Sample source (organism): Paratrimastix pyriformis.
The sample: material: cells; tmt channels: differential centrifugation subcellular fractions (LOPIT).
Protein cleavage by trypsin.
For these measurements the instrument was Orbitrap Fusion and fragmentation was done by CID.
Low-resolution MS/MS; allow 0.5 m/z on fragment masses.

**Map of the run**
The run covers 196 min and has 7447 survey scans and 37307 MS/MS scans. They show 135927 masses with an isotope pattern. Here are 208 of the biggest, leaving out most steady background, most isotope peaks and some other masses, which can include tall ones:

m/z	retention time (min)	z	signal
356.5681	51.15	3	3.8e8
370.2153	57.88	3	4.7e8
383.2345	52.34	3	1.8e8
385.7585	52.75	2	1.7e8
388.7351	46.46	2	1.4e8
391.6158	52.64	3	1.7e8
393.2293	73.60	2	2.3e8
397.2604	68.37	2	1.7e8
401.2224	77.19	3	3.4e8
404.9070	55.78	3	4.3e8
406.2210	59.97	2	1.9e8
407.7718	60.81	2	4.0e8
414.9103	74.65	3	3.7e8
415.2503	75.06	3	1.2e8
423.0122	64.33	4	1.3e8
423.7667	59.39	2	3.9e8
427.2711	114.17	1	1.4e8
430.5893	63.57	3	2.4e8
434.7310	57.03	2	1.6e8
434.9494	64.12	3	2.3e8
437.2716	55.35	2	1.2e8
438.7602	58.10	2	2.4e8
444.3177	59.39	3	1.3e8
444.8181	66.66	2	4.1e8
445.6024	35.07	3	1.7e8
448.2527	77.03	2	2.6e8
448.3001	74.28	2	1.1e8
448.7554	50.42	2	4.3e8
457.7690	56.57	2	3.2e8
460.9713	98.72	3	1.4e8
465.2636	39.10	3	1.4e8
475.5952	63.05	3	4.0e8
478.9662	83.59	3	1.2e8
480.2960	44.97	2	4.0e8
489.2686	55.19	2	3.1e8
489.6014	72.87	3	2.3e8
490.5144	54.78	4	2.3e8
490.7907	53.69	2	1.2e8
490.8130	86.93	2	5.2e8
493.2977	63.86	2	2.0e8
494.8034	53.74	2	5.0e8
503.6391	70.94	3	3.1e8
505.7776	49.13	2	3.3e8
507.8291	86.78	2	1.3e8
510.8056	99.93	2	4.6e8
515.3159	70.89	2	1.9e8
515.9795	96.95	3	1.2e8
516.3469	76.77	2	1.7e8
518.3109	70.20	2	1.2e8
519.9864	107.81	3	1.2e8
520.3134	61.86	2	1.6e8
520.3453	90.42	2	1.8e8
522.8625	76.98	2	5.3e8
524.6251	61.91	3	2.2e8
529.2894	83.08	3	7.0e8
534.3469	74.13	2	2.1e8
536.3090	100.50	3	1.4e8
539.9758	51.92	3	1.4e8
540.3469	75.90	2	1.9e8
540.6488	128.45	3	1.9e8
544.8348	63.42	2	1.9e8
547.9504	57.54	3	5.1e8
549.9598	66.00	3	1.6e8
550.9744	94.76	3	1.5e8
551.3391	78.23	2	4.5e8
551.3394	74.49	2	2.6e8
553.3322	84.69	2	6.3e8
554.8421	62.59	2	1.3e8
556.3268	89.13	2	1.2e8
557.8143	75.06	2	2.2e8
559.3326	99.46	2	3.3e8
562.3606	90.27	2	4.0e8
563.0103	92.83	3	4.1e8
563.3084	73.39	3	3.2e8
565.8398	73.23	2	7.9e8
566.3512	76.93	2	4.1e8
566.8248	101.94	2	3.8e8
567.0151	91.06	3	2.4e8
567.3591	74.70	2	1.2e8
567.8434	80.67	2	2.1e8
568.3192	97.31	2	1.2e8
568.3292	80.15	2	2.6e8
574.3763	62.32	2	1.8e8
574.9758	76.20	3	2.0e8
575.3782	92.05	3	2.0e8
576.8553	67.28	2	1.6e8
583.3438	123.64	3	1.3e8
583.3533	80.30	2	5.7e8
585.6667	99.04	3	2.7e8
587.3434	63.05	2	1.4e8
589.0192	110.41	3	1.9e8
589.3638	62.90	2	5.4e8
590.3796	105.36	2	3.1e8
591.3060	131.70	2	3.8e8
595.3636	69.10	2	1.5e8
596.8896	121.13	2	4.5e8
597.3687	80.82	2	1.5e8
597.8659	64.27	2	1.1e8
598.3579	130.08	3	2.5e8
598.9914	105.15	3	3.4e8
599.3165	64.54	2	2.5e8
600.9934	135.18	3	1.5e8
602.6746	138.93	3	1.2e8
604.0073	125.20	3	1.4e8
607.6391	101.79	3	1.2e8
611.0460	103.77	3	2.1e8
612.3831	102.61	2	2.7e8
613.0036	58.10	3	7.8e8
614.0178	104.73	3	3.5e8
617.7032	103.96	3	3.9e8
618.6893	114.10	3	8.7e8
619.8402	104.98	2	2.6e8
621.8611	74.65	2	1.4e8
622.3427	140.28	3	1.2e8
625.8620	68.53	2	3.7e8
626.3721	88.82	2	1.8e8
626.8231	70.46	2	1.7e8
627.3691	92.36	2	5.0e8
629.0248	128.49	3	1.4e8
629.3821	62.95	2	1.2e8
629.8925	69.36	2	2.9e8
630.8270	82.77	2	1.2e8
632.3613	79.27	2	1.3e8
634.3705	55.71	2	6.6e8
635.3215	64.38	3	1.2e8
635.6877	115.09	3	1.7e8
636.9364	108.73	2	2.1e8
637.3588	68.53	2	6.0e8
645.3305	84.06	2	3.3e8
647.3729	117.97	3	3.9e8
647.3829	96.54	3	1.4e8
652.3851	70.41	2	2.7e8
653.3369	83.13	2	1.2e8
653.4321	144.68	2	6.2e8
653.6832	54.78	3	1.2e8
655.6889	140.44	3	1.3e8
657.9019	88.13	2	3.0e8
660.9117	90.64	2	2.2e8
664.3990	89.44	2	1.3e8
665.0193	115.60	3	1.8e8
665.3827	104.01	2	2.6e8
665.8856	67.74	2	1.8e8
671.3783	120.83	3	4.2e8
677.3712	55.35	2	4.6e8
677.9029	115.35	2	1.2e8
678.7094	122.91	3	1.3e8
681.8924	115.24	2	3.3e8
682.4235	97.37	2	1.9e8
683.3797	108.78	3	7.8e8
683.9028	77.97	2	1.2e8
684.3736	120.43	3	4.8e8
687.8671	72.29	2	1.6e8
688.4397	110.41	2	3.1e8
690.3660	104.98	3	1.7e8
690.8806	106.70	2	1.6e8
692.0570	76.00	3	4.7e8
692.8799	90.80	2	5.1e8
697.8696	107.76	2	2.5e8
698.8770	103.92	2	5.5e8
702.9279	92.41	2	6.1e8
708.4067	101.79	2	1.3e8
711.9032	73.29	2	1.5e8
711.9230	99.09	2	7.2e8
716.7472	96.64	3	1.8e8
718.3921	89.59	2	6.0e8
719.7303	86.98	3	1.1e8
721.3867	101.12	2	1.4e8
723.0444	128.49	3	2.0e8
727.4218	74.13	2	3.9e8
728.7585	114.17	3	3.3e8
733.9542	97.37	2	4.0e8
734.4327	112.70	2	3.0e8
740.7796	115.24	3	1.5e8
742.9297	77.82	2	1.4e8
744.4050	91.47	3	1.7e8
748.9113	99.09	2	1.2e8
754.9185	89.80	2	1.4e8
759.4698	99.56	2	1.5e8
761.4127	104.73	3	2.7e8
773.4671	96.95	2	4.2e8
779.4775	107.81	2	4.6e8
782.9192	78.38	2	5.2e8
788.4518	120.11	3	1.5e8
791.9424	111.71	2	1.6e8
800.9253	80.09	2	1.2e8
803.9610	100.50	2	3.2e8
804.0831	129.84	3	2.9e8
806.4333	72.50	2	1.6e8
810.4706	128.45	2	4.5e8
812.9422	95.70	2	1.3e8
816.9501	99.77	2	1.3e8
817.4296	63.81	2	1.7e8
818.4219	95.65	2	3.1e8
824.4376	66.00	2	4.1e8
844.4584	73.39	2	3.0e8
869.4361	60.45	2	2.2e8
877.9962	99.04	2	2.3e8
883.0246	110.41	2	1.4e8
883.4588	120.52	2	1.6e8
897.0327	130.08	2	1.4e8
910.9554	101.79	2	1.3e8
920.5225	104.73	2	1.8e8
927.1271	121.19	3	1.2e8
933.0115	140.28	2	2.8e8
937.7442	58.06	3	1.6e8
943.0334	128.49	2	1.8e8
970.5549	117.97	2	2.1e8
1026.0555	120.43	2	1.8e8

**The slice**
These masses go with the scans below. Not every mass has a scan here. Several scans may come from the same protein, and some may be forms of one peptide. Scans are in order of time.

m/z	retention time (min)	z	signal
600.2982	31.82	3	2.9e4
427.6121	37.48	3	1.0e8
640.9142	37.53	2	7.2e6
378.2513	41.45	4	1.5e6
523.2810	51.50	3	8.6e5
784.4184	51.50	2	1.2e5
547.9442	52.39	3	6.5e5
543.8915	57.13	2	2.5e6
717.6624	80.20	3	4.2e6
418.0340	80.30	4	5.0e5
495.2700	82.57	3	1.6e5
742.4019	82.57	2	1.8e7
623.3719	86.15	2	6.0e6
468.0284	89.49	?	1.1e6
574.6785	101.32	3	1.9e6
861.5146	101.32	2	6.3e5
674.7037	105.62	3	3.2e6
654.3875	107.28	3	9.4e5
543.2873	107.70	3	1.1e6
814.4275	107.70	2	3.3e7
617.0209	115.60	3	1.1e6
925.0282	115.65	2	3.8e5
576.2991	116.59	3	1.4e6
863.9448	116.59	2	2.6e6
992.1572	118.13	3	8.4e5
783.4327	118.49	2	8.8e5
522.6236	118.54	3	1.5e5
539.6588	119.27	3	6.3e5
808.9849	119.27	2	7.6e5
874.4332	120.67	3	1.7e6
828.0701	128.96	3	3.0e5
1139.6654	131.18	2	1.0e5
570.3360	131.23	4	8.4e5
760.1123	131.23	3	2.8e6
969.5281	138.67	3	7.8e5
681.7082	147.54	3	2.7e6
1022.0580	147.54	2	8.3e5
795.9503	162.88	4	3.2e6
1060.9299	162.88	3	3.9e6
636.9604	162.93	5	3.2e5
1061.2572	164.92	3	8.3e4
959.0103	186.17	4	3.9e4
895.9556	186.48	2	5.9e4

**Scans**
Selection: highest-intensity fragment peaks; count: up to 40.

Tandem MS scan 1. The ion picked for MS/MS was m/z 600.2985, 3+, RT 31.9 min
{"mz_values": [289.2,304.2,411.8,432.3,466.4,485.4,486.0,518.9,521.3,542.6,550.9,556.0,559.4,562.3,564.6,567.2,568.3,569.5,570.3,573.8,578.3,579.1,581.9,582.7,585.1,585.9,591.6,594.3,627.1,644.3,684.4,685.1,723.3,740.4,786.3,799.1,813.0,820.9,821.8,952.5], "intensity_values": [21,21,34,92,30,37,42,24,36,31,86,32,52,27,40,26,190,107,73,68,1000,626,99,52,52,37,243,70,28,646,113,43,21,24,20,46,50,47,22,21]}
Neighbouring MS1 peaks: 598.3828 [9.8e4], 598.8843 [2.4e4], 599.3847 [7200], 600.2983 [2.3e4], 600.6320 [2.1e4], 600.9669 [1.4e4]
Suggested sequence: (+229.16)-RNGHQFADPDQER, 0.99
Protein: folate gamma-glutamyl hydrolase (PAPYR_7443, A0ABQ8UD24)
Annotated peaks: b8++ (578.3) | y5 (644.3) | b10++ (684.4) | y3 (432.3) | b12++ (813.0) | b6++ (485.4) | y2 (304.2)

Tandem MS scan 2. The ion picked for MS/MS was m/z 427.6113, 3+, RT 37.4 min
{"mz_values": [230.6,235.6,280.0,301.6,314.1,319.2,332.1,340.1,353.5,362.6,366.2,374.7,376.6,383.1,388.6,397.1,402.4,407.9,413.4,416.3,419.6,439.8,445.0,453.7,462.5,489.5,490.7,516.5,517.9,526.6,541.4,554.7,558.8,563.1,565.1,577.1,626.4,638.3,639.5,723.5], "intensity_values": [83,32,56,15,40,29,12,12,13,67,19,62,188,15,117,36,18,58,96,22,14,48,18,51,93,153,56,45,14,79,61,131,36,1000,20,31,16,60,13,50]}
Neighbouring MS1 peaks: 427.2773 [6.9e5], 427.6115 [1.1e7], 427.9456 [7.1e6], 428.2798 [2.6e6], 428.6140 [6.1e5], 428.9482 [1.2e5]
Suggested sequence: (+229.16)-ATRPHLK(+229.16), 0.99
Protein: Pyruvate, phosphate dikinase (PPDK, A0SNX6)
Annotated peaks: y1 (376.6) | y2 (489.5) | y4++ (362.6) | b3++ (280.0) | b6++ (453.7) | y4 (723.5) | b5++ (397.1)

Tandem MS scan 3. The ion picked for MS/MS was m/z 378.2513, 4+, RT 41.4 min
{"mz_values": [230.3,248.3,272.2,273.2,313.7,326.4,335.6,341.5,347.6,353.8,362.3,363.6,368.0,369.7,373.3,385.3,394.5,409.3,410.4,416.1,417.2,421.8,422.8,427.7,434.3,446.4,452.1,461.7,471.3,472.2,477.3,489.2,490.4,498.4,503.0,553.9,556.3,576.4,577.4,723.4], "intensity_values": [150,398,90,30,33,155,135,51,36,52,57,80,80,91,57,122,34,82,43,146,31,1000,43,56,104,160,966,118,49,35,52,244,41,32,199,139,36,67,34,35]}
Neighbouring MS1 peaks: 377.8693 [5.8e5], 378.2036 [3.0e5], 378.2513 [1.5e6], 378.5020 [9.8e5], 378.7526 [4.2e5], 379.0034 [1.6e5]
Suggested sequence: unassigned

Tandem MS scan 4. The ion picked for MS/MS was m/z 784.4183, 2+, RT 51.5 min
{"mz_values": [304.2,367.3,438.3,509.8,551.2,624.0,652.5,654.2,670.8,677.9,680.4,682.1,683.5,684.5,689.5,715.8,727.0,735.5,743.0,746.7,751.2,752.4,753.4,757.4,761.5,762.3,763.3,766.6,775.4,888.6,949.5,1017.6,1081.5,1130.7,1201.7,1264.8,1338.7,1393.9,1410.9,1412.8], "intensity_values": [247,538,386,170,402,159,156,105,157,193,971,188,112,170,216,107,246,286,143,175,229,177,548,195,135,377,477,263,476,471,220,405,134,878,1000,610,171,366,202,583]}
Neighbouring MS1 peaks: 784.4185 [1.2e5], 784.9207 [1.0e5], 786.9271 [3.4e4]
Suggested sequence: (+229.16)-HALETPASVEER, 0.99
Protein: Uncharacterized protein (PAPYR_9259, A0ABQ8UEF6)
Annotated peaks: y11 (1201.7) | b4 (680.4) | y10 (1130.7) | b10 (1264.8) | b1 (367.3) | parent-H2O++ (775.4) | y8 (888.6) | y9 (1017.6) | b3 (551.2) | b2 (438.3) | b11 (1393.9) | y2 (304.2) | b7 (949.5) | a4 (652.5)

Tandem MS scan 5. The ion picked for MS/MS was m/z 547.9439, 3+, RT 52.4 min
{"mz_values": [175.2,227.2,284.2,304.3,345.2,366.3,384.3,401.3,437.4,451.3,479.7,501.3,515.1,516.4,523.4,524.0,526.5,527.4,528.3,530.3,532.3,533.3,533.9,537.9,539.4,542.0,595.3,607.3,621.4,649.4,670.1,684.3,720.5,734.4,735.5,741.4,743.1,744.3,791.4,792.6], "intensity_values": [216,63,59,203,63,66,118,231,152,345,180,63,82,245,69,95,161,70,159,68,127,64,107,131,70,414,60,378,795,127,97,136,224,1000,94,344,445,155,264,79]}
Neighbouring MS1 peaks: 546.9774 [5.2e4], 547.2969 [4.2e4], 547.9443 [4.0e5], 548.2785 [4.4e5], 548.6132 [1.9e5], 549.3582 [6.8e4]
Suggested sequence: (+229.16)-DRPSSEGPWPER, 0.99
Protein: K Homology domain-containing protein (PAPYR_1255, A0ABQ8UU73)
Annotated peaks: b11++ (734.4) | b9++ (621.4) | parent-H2O+++ (542.0) | b6++ (451.3) | y6 (741.4) | y3 (401.3) | y1 (175.2) | y2 (304.3) | b7++ or y8++ (479.7) | b8++ (528.3) | y5 (684.3) | y11++ (649.4) | y3-NH3 (384.3) | b10++ (670.1) | b2 (501.3) | b1 (345.2)

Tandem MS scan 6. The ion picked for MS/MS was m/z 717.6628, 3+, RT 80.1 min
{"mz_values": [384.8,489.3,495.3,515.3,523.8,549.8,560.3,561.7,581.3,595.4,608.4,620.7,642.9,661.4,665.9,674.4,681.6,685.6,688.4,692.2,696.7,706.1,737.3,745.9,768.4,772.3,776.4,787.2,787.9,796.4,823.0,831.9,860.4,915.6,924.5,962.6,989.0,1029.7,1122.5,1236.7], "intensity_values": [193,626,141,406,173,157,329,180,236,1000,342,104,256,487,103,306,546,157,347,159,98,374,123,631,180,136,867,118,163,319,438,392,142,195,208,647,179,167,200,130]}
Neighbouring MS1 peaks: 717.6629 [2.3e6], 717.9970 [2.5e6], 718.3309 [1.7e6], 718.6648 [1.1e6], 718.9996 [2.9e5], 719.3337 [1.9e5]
Suggested sequence: (+229.16)-HGAIC(+57.02)FNC(+57.02)WDTAGQER, 0.99
Protein: GTP-binding nuclear protein (PAPYR_169, A0ABQ8UYU6)
Annotated peaks: b8++ (595.4) | y7 (776.4) | b10++ (745.9) | y4 (489.3) | y6 (661.4) | b12-H2O++ (823.0) | b7++ (515.3) | b12++ (831.9) | b9++ (688.4) | b4 (608.4) | y5 (560.3) | b11++ (796.4) | b14++ (924.5) | y9 (1122.5) | b14-H2O++ or b6 (915.6) | b5++ (384.8) | y9++ (561.7) | b5 (768.4) | b15++ (989.0) | y11++ (692.2) | b13++ (860.4) | b3 (495.3) | y12++ (772.3) | y10 (1236.7) | b10-NH3++ or b10-H2O++ (737.3)

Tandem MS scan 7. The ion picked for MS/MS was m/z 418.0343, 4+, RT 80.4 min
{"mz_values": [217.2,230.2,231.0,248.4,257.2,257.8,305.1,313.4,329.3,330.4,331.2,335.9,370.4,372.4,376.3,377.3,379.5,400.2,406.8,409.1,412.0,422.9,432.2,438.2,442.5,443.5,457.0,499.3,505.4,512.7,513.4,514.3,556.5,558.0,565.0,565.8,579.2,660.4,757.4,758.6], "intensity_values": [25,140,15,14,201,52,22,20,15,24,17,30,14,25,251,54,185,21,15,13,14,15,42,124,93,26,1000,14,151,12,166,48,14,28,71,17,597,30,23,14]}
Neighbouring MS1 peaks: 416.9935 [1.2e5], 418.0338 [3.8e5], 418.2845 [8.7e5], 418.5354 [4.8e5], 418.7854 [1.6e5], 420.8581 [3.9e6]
Suggested sequence: (+229.16)-VIIK(+229.16)PFHK(+229.16), 0.99
Protein: Transcription elongation factor SPT5 (PAPYR_9632, A0ABQ8U7U9)
Annotated peaks: b4++ (457.0) | b6++ (579.2) | y1 (376.3) | y2++ (257.2) | y4++ (379.5) | y2 (513.4) | b5++ (505.4) | y1 13C (377.3) | y2 13C (514.3) | y3 (660.4) | y5++ (558.0) | y4 (757.4)

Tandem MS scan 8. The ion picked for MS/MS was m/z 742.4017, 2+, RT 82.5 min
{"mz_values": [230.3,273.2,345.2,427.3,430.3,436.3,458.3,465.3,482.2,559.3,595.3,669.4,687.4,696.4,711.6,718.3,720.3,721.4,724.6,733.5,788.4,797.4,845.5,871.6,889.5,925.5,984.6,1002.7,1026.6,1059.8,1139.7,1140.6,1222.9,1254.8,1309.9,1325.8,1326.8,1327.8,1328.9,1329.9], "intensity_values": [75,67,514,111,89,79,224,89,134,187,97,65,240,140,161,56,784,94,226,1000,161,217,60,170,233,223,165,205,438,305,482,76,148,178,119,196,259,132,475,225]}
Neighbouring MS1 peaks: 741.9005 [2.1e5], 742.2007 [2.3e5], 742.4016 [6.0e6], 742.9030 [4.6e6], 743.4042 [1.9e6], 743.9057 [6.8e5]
Suggested sequence: (+229.16)-DLTQTTLGYSR, 0.99
Protein: Pyruvate, phosphate dikinase (PPDK, A0SNX6)
Annotated peaks: parent-H2O++ (733.5) | b1 (345.2) | y10 (1139.7) | y9 (1026.6) | b8 (1059.8) | b4 (687.4) | b6 (889.5) | b2 (458.3) | y8 (925.5) | y7 (797.4) | b7 (1002.7) | b3 (559.3) | b6-H2O (871.6) | b7-H2O (984.6) | b5 (788.4) | b9 (1222.9) | y6 (696.4) | y4 (482.2) | b10 (1309.9) | y5 (595.3) | y4-NH3 (465.3) | a2 (430.3) | y10 13C (1140.6) | b4-H2O (669.4)

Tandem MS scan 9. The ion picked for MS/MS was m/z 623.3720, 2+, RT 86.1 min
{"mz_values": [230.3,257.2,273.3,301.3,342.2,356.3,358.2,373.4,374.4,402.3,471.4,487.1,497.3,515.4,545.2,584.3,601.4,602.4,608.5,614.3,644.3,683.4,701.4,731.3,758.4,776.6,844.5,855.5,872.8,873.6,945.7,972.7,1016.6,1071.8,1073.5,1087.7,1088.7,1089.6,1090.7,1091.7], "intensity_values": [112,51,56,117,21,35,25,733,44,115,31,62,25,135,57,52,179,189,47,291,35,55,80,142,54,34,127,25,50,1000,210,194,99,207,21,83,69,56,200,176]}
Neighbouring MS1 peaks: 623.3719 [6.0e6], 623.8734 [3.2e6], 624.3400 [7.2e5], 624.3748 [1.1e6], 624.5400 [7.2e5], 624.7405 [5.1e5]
Suggested sequence: (+229.16)-ATISVGDVVR, 0.99
Protein: Transcription elongation factor SPT5 (PAPYR_9632, A0ABQ8U7U9)
Annotated peaks: b7 (873.6) | y3 (373.4) | parent-H2O++ (614.3) | y9 (945.7) | b9 (1071.8) | b8 (972.7) | b4 (602.4) | y7 (731.3) | b3 (515.4) | y8 (844.5) | b1 (301.3) | b2 (402.3) | b5 (701.4) | y5 (545.2) | b5-H2O (683.4) | b6 (758.4) | b4-H2O (584.3) | y2-NH3 (257.2) | y6 (644.3) | y3-NH3 (356.3) | y4-NH3 (471.4) | b3-H2O (497.3) | b7-H2O (855.5)

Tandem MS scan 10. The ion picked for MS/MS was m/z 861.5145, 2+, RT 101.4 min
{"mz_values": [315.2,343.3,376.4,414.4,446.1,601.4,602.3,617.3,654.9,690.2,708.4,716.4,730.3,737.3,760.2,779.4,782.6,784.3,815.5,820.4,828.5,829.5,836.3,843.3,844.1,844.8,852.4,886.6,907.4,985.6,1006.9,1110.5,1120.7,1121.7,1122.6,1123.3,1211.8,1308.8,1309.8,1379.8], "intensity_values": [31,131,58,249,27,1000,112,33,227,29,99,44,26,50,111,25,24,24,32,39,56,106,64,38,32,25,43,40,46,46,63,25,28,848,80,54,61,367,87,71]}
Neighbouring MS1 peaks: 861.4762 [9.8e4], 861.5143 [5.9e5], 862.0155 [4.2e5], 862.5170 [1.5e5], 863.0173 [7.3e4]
Suggested sequence: (+229.16)-LAPPEVAVDPQK(+229.16), 0.99
Protein: GTP-binding nuclear protein (PAPYR_169, A0ABQ8UYU6)
Annotated peaks: y3 (601.4) | b9 (1121.7) | y10 (1308.8) | b2 (414.4) | y10++ (654.9) | b1 (343.3) | y3 13C (602.3) | y10 13C (1309.8) | b9 13C (1122.6) | y11 (1379.8) | y9 (1211.8) | y1 (376.4) | y7 (985.6) | y4 (716.4) | y6 (886.6) | y5 (815.5) | a1 (315.2)

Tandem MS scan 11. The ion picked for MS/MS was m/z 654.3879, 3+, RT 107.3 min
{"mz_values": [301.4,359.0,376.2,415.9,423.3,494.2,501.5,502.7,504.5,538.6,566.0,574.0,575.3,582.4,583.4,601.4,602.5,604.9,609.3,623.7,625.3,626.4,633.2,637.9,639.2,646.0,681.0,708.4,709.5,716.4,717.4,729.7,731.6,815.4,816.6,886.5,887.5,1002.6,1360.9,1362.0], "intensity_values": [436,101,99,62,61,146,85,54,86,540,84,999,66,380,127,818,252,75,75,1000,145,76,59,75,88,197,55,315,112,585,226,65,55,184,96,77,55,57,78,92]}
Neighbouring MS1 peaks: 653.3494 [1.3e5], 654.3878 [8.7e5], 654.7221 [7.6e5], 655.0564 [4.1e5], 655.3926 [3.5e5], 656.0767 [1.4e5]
Against scan 10, the neutral mass is about 239.13 Da heavier. Recurring here: scan 10's y1, y3, y4, y5 and y6. Moved by the same mass: scan 10's b1 to 582.4 (b4 here), b9 to 1360.9 (b12 here).
Suggested sequence: (+229.16)-APALAPPEVAVDPQK(+229.16), 0.99
Protein: GTP-binding nuclear protein (PAPYR_169, A0ABQ8UYU6)
Annotated peaks: b11++ (623.7) | b10++ (574.0) | y3 (601.4) | y4 (716.4) | b9++ (538.6) | y3++ or b1 (301.4) | b4 (582.4) | y3 13C (602.5) | y4 13C (717.4) | y10-H2O++ (646.0) | y5 (815.4) | a5 (625.3) | b4 13C (583.4) | y4++ (359.0) | y1 (376.2) | y5 13C (816.6) | y2 (504.5) | b12 (1360.9) | y6 (886.5) | b13++ (729.7) | b12++ (681.0) | y6 13C (887.5)

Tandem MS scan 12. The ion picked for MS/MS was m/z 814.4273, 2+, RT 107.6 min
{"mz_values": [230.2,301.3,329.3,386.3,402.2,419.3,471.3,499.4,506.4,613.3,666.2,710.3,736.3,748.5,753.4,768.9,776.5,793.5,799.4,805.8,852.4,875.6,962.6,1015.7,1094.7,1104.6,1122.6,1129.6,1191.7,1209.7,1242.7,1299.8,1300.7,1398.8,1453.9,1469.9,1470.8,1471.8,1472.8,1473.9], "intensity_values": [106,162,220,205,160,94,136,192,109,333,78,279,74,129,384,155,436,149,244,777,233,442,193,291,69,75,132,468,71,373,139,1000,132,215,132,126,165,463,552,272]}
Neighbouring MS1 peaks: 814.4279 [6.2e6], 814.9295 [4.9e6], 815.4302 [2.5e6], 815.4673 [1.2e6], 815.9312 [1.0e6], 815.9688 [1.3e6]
Suggested sequence: (+229.16)-VGLNYVSC(+57.02)SPFR, 0.99
Protein: Pyruvate, phosphate dikinase (PPDK, A0SNX6)
Annotated peaks: y11 (1299.8) | parent-H2O++ (805.8) | y9 (1129.6) | b6 (875.6) | b5 (776.5) | y6 (753.4) | b9 (1209.7) | b4 (613.3) | y7 (852.4) | b1 (329.3) | b2 (386.3) | b7 (962.6) | b3 (499.4) | a1 (301.3) | y3-NH3 (402.2) | y10 (1242.7) | a3 (471.3) | b8 (1122.6) | b11 (1453.9) | y11 13C (1300.7) | a5 (748.5) | y4 (506.4) | y3 (419.3) | y5 (666.2) | b8-H2O (1104.6) | y6-NH3 (736.3) | b9-H2O (1191.7) | a8 (1094.7)

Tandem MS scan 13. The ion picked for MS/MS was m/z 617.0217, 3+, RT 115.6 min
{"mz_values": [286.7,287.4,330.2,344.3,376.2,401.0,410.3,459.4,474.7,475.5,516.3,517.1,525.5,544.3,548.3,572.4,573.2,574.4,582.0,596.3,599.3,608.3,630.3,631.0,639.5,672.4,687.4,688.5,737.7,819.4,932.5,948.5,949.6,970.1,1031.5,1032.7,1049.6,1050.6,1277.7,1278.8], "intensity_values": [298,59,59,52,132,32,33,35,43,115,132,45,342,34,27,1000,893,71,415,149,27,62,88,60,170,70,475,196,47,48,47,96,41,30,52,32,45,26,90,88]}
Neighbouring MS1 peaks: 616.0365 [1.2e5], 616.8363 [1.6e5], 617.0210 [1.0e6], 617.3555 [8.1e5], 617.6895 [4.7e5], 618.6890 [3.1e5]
Suggested sequence: (+229.16)-SLNQFETLDPVK(+229.16), 0.99
Protein: Transcription elongation factor SPT5 (PAPYR_9632, A0ABQ8U7U9)
Annotated peaks: y3 (572.4) | y4 (687.4) | b8++ (582.0) | b7++ (525.5) | y3++ (286.7) | y4 13C (688.5) | b9++ (639.5) | y1 (376.2) | y2 (475.5) | b6 (948.5) | b9 (1277.7) | b9-H2O++ (630.3) | b9 13C (1278.8) | b4 (672.4) | b7-H2O (1031.5) | y4++ (344.3) | b5 (819.4) | b7 (1049.6) | b6++ (474.7) | b6 13C (949.6) | b3 (544.3) | y5++ (401.0) | b7 13C (1050.6)

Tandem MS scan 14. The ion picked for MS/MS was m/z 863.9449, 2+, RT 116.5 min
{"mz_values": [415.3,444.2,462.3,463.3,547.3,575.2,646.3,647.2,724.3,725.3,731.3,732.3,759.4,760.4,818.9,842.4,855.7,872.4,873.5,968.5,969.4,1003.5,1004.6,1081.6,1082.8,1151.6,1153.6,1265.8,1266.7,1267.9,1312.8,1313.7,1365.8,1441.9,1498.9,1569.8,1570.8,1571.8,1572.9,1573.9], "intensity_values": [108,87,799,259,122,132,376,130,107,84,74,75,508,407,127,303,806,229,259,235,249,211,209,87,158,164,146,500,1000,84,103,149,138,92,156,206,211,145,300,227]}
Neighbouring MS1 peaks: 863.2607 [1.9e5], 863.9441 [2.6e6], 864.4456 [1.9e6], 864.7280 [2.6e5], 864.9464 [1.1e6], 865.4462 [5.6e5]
Suggested sequence: (+229.16)-GQC(+57.02)AIIMFDVTSR, 0.99
Protein: GTP-binding nuclear protein (PAPYR_169, A0ABQ8UYU6)
Annotated peaks: y4 (462.3) | b5 (759.4) | b9 (1265.8) | b4 (646.3) | y4 13C (463.3) | y8 (968.5) | b6 (872.4) | b7 (1003.5) | b3 (575.2) | b4 13C (647.2) | a3 (547.3) | b2 (415.3) | y6 (724.3) | y11 (1312.8) | y9 (1081.6) | y4-H2O (444.2) | a5 (731.3)

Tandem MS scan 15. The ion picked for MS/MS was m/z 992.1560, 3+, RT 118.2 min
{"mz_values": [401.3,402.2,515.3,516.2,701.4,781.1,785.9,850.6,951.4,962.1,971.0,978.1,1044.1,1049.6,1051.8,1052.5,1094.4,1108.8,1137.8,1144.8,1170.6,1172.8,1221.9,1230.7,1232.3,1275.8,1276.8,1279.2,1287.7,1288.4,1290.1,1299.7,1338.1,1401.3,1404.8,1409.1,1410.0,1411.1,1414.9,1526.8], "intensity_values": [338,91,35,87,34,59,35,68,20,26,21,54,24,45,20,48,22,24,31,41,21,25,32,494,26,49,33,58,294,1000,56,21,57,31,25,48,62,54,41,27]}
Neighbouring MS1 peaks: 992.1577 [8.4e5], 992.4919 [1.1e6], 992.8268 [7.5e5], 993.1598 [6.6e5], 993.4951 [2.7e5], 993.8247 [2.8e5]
Suggested sequence: (+229.16)-ATLWSTC(+57.02)PEERPVFAQIAGDDPER, 0.99
Protein: tRNA-dihydrouridine(16/17) synthase [NAD(P)(+)] (PAPYR_6234, A0ABQ8UJJ8)
Annotated peaks: y21++ (1230.7) | y3 (401.3) | y4 (516.2) | y15++ (850.6) | b11++ (781.1) | b9 (1275.8) | b7 (1049.6) | y13 (1414.9) | y14++ (785.9) | b3 (515.3) | b4 (701.4) | b9 13C (1276.8) | y20++ (1137.8) | b10 (1404.8) | b19++ (1172.8) | b17++ (1108.8) | y12-H2O (1299.7)

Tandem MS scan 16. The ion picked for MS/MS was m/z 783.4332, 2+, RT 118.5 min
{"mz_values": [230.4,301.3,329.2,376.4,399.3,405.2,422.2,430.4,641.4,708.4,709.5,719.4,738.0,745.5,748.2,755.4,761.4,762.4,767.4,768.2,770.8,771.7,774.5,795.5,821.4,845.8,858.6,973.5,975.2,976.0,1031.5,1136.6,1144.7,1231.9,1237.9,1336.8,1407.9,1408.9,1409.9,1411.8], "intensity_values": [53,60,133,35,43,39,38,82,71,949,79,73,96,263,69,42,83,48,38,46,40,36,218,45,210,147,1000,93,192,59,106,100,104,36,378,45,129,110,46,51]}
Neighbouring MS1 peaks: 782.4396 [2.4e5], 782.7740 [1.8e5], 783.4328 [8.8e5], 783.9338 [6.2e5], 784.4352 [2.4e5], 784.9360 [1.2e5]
Suggested sequence: (+229.16)-VTYDLPIISC(+57.02)R, 0.99
Protein: EGF-like domain-containing protein (PAPYR_1514, A0ABQ8UW96)
Annotated peaks: y7 (858.6) | b4 (708.4) | y10 (1237.9) | y6 (745.5) | parent-H2O++ (774.5) | b5 (821.4) | b1 (329.2) | b7 (1031.5) | b8 (1144.7) | y9 (1136.6) | y8 (973.5) | b2 (430.4) | b4 13C (709.5) | a1 (301.3) | y3-NH3 (405.2) | y3 (422.2) | b9 (1231.9)

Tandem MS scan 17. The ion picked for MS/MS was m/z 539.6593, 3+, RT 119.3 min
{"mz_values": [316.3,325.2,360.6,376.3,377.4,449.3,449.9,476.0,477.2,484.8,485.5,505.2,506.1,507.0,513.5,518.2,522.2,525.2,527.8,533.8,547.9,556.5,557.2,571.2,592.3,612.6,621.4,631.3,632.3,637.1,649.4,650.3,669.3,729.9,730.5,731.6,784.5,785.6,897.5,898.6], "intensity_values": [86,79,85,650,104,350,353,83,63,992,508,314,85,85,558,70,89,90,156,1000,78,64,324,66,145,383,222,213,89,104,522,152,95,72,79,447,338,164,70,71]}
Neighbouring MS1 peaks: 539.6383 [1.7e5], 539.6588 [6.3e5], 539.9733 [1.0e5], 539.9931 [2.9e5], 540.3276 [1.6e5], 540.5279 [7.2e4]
Suggested sequence: (+229.16)-LNLVDLAGSEK(+229.16), 0.99
Protein: Kinesin protein (PAPYR_12826, A0ABQ8U5M9)
Annotated peaks: parent-H2O+++ (533.8) | b7++ (484.8) | y1 (376.3) | b8++ (513.5) | y4 (649.4) | b6++ (449.3) | b5 (784.5) | b9++ (557.2) | y2 (505.2) | b10++ (621.4) | y4-H2O (631.3) | b5 13C (785.6) | y4 13C (650.3) | y3 (592.3) | y1 13C (377.4) | b4 (669.3) | y2 13C (506.1) | y5++ (360.6) | b7-H2O++ (476.0) | y4++ (325.2) | b9-H2O++ (547.9) | b6 (897.5)

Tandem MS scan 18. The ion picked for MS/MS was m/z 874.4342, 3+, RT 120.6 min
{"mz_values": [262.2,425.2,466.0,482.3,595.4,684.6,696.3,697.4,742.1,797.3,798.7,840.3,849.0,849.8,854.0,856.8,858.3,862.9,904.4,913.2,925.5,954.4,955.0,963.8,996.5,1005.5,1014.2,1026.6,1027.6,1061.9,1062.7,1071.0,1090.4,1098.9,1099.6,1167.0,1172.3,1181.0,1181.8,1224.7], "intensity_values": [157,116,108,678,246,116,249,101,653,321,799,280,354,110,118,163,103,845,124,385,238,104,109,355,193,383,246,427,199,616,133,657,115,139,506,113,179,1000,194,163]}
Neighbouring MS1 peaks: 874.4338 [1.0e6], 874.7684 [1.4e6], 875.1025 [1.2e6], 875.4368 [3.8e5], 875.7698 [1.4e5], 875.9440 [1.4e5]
Against scan 8, the neutral mass is about 1137.49 Da heavier. Recurring here: that scan's y4, y5, y6, y7, y8 and y9.
Suggested sequence: (+229.16)-HAEFFSFGTNDLTQTTLGYSR, 0.99
Protein: Pyruvate, phosphate dikinase (PPDK, A0SNX6)
Annotated peaks: b19++ (1181.0) | b12++ (798.7) | y4 (482.3) | b11++ (742.1) | y9 (1026.6) | b14++ (913.2) | b15++ (963.8) | b13++ (849.0) | y7 (797.3) | y6 (696.3) | b16++ (1014.2) | y5 (595.4) | y8 (925.5) | y9 13C (1027.6) | y2 (262.2) | b18++ (1098.9) | b10++ (684.6) | y3 (425.2) | y17++ or b15-H2O++ (954.4) | y6 13C (697.4)

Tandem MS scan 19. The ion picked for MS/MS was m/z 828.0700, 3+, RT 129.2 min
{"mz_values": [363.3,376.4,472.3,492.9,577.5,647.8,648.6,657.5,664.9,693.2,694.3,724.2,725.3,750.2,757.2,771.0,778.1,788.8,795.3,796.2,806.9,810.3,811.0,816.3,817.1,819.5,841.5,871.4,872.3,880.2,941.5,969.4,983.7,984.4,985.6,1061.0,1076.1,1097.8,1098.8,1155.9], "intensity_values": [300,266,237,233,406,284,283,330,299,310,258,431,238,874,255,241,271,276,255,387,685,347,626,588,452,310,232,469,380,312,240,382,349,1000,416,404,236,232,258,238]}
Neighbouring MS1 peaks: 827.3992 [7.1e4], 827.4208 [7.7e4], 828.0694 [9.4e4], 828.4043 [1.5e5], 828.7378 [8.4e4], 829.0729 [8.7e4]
Suggested sequence: (+229.16)-DGYYIQGQC(+57.02)AIIM(+15.99)FDVTSR, 0.99
Protein: GTP-binding nuclear protein (PAPYR_169, A0ABQ8UYU6)
Annotated peaks: y8 (984.4) | b11++ (750.2) | b12++ (806.9) | y7 (871.4) | y6 (724.2) | b16++ (1061.0) | b6 (969.4) | b9++ (657.5) | b13++ (880.2) | b10++ (693.2) | y3 (363.3) | y11++ (664.9) | y13++ (757.2) | a6 (941.5) | y6 13C (725.3) | y8++ (492.9) | b5 (841.5)

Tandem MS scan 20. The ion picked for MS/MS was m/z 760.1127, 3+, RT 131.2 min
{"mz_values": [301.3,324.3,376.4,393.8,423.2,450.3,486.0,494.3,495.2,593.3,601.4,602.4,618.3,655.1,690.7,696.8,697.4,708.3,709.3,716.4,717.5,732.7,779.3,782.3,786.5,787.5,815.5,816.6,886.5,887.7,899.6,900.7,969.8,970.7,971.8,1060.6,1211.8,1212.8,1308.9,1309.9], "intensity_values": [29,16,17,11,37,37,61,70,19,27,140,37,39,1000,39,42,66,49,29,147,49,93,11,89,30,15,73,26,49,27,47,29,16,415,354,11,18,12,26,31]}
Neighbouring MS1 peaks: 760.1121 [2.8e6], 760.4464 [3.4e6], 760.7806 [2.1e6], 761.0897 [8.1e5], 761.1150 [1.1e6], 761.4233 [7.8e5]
Compared with scan 11, the neutral mass is about 317.17 Da heavier. Recurring here: that scan's y1, y3, y4, y5 and y6. Shifted by that mass, divided by the ion's charge: scan 11's b4 to 899.6 (b7 here), b9++ to 696.8 (b12++ here), b10++ to 732.7 (b13++ here).
Suggested sequence: (+229.16)-FVAAPALAPPEVAVDPQK(+229.16), 0.99
Protein: GTP-binding nuclear protein (PAPYR_169, A0ABQ8UYU6)
Annotated peaks: y10++ (655.1) | b8 (970.7) | y4 (716.4) | y3 (601.4) | b13++ (732.7) | b14++ or y13++ (782.3) | y5 (815.5) | y4 13C (717.5) | y6 (886.5) | b7 (899.6) | b12++ (696.8) | b4 (618.3) | y11++ (690.7) | b7++ (450.3) | y3 13C (602.4) | b6 (786.5) | y3++ (301.3) | b7 13C (900.7) | y6 13C (887.7) | y5 13C (816.6) | y1 (376.4) | b6 13C (787.5)

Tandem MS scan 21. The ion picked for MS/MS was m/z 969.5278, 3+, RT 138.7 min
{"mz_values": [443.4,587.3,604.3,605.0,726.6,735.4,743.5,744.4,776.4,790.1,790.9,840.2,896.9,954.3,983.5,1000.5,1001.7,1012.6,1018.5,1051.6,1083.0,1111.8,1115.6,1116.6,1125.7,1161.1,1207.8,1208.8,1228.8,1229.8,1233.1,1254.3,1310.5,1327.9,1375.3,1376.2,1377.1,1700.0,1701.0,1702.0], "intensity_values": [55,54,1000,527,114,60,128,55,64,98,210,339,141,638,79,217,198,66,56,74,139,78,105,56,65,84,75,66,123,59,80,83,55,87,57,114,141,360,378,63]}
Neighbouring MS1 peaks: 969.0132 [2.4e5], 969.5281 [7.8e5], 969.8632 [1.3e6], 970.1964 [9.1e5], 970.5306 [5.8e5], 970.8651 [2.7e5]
Suggested sequence: (+229.16)-NVYEK(+229.16)DPFQVLDQEGVGQ(+0.98)LIR, 0.60 / (+229.16)-NVYEK(+229.16)DPFQVLDQ(+0.98)EGVGQLIR, 0.30
Protein: Pyruvate, phosphate dikinase (PPDK, A0SNX6)
Annotated peaks for the leading candidate: b6++ (604.3) | b12++ (954.3) | y15 13C (1701.0) | y15 (1700.0) | b10++ (840.2) | y9 (1000.5) | b9++ (790.9) | b11++ (896.9) | b14++ (1083.0) | y7 (743.5) | y11 (1228.8) | b8++ or y7-NH3 (726.6) | y10 (1115.6) | y12 (1327.9) | y19++ (1233.1) | y9-NH3 (983.5) | b6 (1207.8) | b6 13C (1208.8) | b4 (735.4) | y11 13C (1229.8) | y10 13C (1116.6) | b13++ (1018.5) | b2 (443.4) | b19++ (1310.5) | y7 13C (744.4) | y5 (587.3)

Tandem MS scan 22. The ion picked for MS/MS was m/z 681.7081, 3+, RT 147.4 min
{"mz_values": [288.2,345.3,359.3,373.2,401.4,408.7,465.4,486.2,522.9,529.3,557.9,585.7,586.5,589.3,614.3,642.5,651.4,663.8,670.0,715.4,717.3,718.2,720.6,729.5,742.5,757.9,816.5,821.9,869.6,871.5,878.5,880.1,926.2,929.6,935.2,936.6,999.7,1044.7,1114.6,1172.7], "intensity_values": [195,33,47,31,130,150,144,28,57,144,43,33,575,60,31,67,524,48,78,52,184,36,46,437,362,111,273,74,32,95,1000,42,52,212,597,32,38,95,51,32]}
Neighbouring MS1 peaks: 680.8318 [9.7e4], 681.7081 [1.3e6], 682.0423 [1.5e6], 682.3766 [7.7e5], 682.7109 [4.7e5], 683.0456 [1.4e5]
Suggested sequence: (+229.16)-DPFQVLDQEGVGQLIR, 0.99
Protein: Pyruvate, phosphate dikinase (PPDK, A0SNX6)
Annotated peaks: b14++ (878.5) | b15++ (935.2) | y5 (586.5) | b9++ (651.4) | b11++ (729.5) | y7 (742.5) | b5 (816.5) | b6 (929.6) | y2 (288.2) | b4 (717.3) | b5++ (408.7) | b6++ (465.4) | y4 (529.3) | y3 (401.4) | b12++ (757.9) | b7 (1044.7) | y8 (871.5) | b13++ (821.9) | b9-H2O++ (642.5) | b3 (589.3) | b15-H2O++ (926.2) | y10 (1114.6) | y12++ (663.8) | b11-H2O++ (720.6) | y10++ (557.9) | y9 (999.7) | b4 13C (718.2) | b1 (345.3) | b8 (1172.7) | b14-H2O++ (869.6) | y11++ (614.3)

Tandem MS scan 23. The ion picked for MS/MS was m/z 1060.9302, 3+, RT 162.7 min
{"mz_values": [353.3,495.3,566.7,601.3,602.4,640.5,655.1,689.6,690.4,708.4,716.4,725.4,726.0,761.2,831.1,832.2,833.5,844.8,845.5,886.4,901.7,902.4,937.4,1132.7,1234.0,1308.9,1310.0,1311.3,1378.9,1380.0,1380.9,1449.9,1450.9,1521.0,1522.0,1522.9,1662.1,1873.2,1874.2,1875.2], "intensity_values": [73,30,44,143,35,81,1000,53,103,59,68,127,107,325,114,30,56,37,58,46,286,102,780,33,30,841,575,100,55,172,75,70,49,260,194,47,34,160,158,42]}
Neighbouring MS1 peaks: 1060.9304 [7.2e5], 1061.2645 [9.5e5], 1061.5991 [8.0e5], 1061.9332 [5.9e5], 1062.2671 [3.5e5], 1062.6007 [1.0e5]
Relative to scan 20, the neutral mass is about 902.45 Da heavier. The peaks in common include scan 20's y3, y4 and y10++. Shifted by that mass, divided by the ion's charge: scan 20's b4 to 1521.0 (b12 here), b7++ to 901.7 (b15++ here), b8 to 1873.2 (b16 here).
Suggested sequence: (+229.16)-LIGDNNLYFVAAPALAPPEVAVDPQK(+229.16), 0.90
Protein: GTP-binding nuclear protein (PAPYR_169, A0ABQ8UYU6)
Annotated peaks: y10++ (655.1) | y10 (1308.9) | b16++ (937.4) | y10 13C (1310.0) | b12++ (761.2) | b15++ (901.7) | b12 (1521.0) | b12 13C (1522.0) | y11 (1380.0) | b16 (1873.2) | b16 13C (1874.2) | y3 (601.3) | y14++ (831.1) | y16++ (902.4) | b9++ (640.5) | y11 13C (1380.9) | b11 (1449.9) | y4 (716.4) | b10 (1378.9) | b11 13C (1450.9) | y3 13C (602.4) | b8 (1132.7)

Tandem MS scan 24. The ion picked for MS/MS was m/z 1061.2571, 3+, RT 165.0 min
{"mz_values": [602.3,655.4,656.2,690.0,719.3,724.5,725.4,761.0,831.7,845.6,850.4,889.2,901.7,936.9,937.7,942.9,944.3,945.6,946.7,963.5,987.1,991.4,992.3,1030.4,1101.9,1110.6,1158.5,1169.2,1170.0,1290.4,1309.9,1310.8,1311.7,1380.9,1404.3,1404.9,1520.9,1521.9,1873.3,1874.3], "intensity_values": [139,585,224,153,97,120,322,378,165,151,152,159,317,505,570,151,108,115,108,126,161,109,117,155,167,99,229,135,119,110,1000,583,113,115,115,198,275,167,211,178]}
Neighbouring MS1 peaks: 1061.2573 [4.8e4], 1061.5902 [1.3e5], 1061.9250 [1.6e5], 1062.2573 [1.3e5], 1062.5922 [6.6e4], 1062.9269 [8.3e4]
Against scan 23, the neutral mass is about 0.98 Da heavier. Recurring here: that scan's b12, b12++, b15++, b16 and y10++.
Suggested sequence: (+229.16)-LIGDNNLYFVAAPALAPPEVAVDPQ(+0.98)K(+229.16), 0.60
Protein: GTP-binding nuclear protein (PAPYR_169, A0ABQ8UYU6), if the peptide is right
Annotated peaks: y10 (1309.9) | y10++ (655.4) | y10 13C (1310.8) | b16++ (936.9) | b12++ (761.0) | b5-NH3 or b11++ (725.4) | b15++ (901.7) | b12 (1520.9) | b16 (1873.3) | b16 13C (1874.3) | b12 13C (1521.9) | y14++ (831.7) | y3 (602.3) | b5-H2O (724.5) | y11 (1380.9)

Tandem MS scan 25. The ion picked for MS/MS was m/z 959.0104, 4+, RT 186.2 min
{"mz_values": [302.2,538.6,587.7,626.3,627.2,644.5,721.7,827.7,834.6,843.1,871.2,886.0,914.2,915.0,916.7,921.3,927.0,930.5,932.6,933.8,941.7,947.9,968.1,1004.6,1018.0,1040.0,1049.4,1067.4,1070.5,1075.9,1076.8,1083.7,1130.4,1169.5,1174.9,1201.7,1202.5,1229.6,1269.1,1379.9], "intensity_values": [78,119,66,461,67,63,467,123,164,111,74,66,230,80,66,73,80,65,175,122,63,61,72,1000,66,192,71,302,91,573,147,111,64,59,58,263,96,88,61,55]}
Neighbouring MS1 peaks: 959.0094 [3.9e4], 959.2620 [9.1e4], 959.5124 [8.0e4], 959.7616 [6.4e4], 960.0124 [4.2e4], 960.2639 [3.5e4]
Suggested sequence: (+42.01)-MQPQVPQFGAMPQMAAAPVAAPVAGAVVPGSLPTFK(+229.16), 0.60
Protein: GTP-binding nuclear protein (PAPYR_169, A0ABQ8UYU6), if the peptide is right
Annotated peaks: y4 (721.7) | b5 (626.3) | b17++ (914.2) | y20++ (1040.0) | y5 (834.6) | y8++ (538.6) | b15++ (843.1) | a11 (1229.6) | b2 (302.2) | b5 13C (627.2) | y9 (1174.9) | b28++ (1379.9)

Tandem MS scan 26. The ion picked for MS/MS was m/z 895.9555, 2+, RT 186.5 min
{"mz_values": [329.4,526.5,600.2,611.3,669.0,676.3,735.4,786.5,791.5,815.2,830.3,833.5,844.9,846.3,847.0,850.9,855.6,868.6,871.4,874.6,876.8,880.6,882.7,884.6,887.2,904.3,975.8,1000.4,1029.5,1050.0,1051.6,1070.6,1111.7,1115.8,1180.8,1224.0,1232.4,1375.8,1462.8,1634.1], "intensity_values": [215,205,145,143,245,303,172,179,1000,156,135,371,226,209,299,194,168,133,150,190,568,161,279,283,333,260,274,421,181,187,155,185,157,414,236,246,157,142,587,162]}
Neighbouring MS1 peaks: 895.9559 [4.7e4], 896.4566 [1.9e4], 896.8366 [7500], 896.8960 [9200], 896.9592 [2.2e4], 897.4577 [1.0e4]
Suggested sequence: (+229.16)-VSFLDLFESMMSR, 0.98
Protein: EF-hand domain-containing protein (PAPYR_1404, A0ABQ8UUU8)
Annotated peaks: b5 (791.5) | y12 (1462.8) | y8 (1000.4) | y9 (1115.8) | parent-H2O++ (887.2) | b4 (676.3) | b6 (904.3) | b8 (1180.8) | b1 (329.4) | b7 (1051.6) | y5 (611.3) | y11 (1375.8)

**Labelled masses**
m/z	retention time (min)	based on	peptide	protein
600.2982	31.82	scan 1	(+229.16)-RNGHQFADPDQER	folate gamma-glutamyl hydrolase (A0ABQ8UD24)
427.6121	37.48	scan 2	(+229.16)-ATRPHLK(+229.16)	PPDK
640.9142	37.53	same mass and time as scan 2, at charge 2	(+229.16)-ATRPHLK(+229.16)	PPDK
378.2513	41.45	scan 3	no label	-
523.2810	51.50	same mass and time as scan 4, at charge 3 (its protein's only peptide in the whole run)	(+229.16)-HALETPASVEER	Uncharacterized protein (A0ABQ8UEF6) (rests on one peptide)
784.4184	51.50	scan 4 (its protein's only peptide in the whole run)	(+229.16)-HALETPASVEER	Uncharacterized protein (A0ABQ8UEF6) (rests on one peptide)
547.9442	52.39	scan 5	(+229.16)-DRPSSEGPWPER	K Homology domain-containing protein (A0ABQ8UU73)
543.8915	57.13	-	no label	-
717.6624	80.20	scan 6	(+229.16)-HGAIC(+57.02)FNC(+57.02)WDTAGQER	GTP-binding nuclear protein (A0ABQ8UYU6)
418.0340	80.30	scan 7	(+229.16)-VIIK(+229.16)PFHK(+229.16)	Transcription elongation factor SPT5 (A0ABQ8U7U9)
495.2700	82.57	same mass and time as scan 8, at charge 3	(+229.16)-DLTQTTLGYSR	PPDK
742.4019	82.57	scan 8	(+229.16)-DLTQTTLGYSR	PPDK
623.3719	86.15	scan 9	(+229.16)-ATISVGDVVR	Transcription elongation factor SPT5 (A0ABQ8U7U9)
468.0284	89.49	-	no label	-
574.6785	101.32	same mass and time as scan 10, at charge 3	(+229.16)-LAPPEVAVDPQK(+229.16)	GTP-binding nuclear protein (A0ABQ8UYU6)
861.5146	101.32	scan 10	(+229.16)-LAPPEVAVDPQK(+229.16)	GTP-binding nuclear protein (A0ABQ8UYU6)
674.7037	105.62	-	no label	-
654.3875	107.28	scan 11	(+229.16)-APALAPPEVAVDPQK(+229.16)	GTP-binding nuclear protein (A0ABQ8UYU6)
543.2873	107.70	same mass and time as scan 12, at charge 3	(+229.16)-VGLNYVSC(+57.02)SPFR	PPDK
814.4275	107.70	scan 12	(+229.16)-VGLNYVSC(+57.02)SPFR	PPDK
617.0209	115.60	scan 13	(+229.16)-SLNQFETLDPVK(+229.16)	Transcription elongation factor SPT5 (A0ABQ8U7U9)
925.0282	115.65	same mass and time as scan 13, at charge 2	(+229.16)-SLNQFETLDPVK(+229.16)	Transcription elongation factor SPT5 (A0ABQ8U7U9)
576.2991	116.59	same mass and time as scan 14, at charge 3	(+229.16)-GQC(+57.02)AIIMFDVTSR	GTP-binding nuclear protein (A0ABQ8UYU6)
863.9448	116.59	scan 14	(+229.16)-GQC(+57.02)AIIMFDVTSR	GTP-binding nuclear protein (A0ABQ8UYU6)
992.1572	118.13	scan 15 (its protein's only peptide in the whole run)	(+229.16)-ATLWSTC(+57.02)PEERPVFAQIAGDDPER	tRNA-dihydrouridine(16/17) synthase [NAD(P)(+)] (A0ABQ8UJJ8) (rests on one peptide)
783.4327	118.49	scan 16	(+229.16)-VTYDLPIISC(+57.02)R	EGF-like domain-containing protein (A0ABQ8UW96)
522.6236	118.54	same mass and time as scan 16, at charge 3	(+229.16)-VTYDLPIISC(+57.02)R	EGF-like domain-containing protein (A0ABQ8UW96)
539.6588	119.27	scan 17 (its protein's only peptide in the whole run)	(+229.16)-LNLVDLAGSEK(+229.16)	Kinesin protein (A0ABQ8U5M9) (rests on one peptide)
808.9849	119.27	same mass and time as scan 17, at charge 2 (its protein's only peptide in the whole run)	(+229.16)-LNLVDLAGSEK(+229.16)	Kinesin protein (A0ABQ8U5M9) (rests on one peptide)
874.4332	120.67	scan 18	(+229.16)-HAEFFSFGTNDLTQTTLGYSR	PPDK
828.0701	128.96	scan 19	(+229.16)-DGYYIQGQC(+57.02)AIIM(+15.99)FDVTSR	GTP-binding nuclear protein (A0ABQ8UYU6)
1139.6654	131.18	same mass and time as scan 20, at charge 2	(+229.16)-FVAAPALAPPEVAVDPQK(+229.16)	GTP-binding nuclear protein (A0ABQ8UYU6)
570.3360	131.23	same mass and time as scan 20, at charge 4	(+229.16)-FVAAPALAPPEVAVDPQK(+229.16)	GTP-binding nuclear protein (A0ABQ8UYU6)
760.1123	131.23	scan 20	(+229.16)-FVAAPALAPPEVAVDPQK(+229.16)	GTP-binding nuclear protein (A0ABQ8UYU6)
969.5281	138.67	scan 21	(+229.16)-NVYEK(+229.16)DPFQVLDQEGVGQ(+0.98)LIR (site uncertain)	PPDK
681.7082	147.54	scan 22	(+229.16)-DPFQVLDQEGVGQLIR	PPDK
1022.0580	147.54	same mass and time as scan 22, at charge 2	(+229.16)-DPFQVLDQEGVGQLIR	PPDK
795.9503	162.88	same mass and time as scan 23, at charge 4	(+229.16)-LIGDNNLYFVAAPALAPPEVAVDPQK(+229.16)	GTP-binding nuclear protein (A0ABQ8UYU6)
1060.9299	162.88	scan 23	(+229.16)-LIGDNNLYFVAAPALAPPEVAVDPQK(+229.16)	GTP-binding nuclear protein (A0ABQ8UYU6)
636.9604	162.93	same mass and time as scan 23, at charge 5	(+229.16)-LIGDNNLYFVAAPALAPPEVAVDPQK(+229.16)	GTP-binding nuclear protein (A0ABQ8UYU6)
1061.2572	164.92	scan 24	(+229.16)-LIGDNNLYFVAAPALAPPEVAVDPQ(+0.98)K(+229.16) (uncertain)	GTP-binding nuclear protein (A0ABQ8UYU6), if the peptide is right
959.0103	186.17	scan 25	(+42.01)-MQPQVPQFGAMPQMAAAPVAAPVAGAVVPGSLPTFK(+229.16) (uncertain)	GTP-binding nuclear protein (A0ABQ8UYU6), if the peptide is right
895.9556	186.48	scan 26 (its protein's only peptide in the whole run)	(+229.16)-VSFLDLFESMMSR	EF-hand domain-containing protein (A0ABQ8UUU8) (rests on one peptide)

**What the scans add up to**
- Scans 2, 8, 12, 18, 21 and 22: 6 peptides of Pyruvate, phosphate dikinase (PPDK, A0SNX6). These scans cover residues 755-775, 789-809, 817-823 and 843-854 of its 878 residues.
- Scans 6, 10, 11, 14, 19, 20 and 23: 7 peptides of GTP-binding nuclear protein (PAPYR_169, A0ABQ8UYU6). These scans cover residues 80-95, 101-119 and 192-217 of its 241 residues. Scans 24 and 25 may belong here too.
- Scans 7, 9 and 13: 3 peptides of Transcription elongation factor SPT5 (PAPYR_9632, A0ABQ8U7U9). These scans cover residues 54-65, 408-415 and 555-564 of its 1133 residues.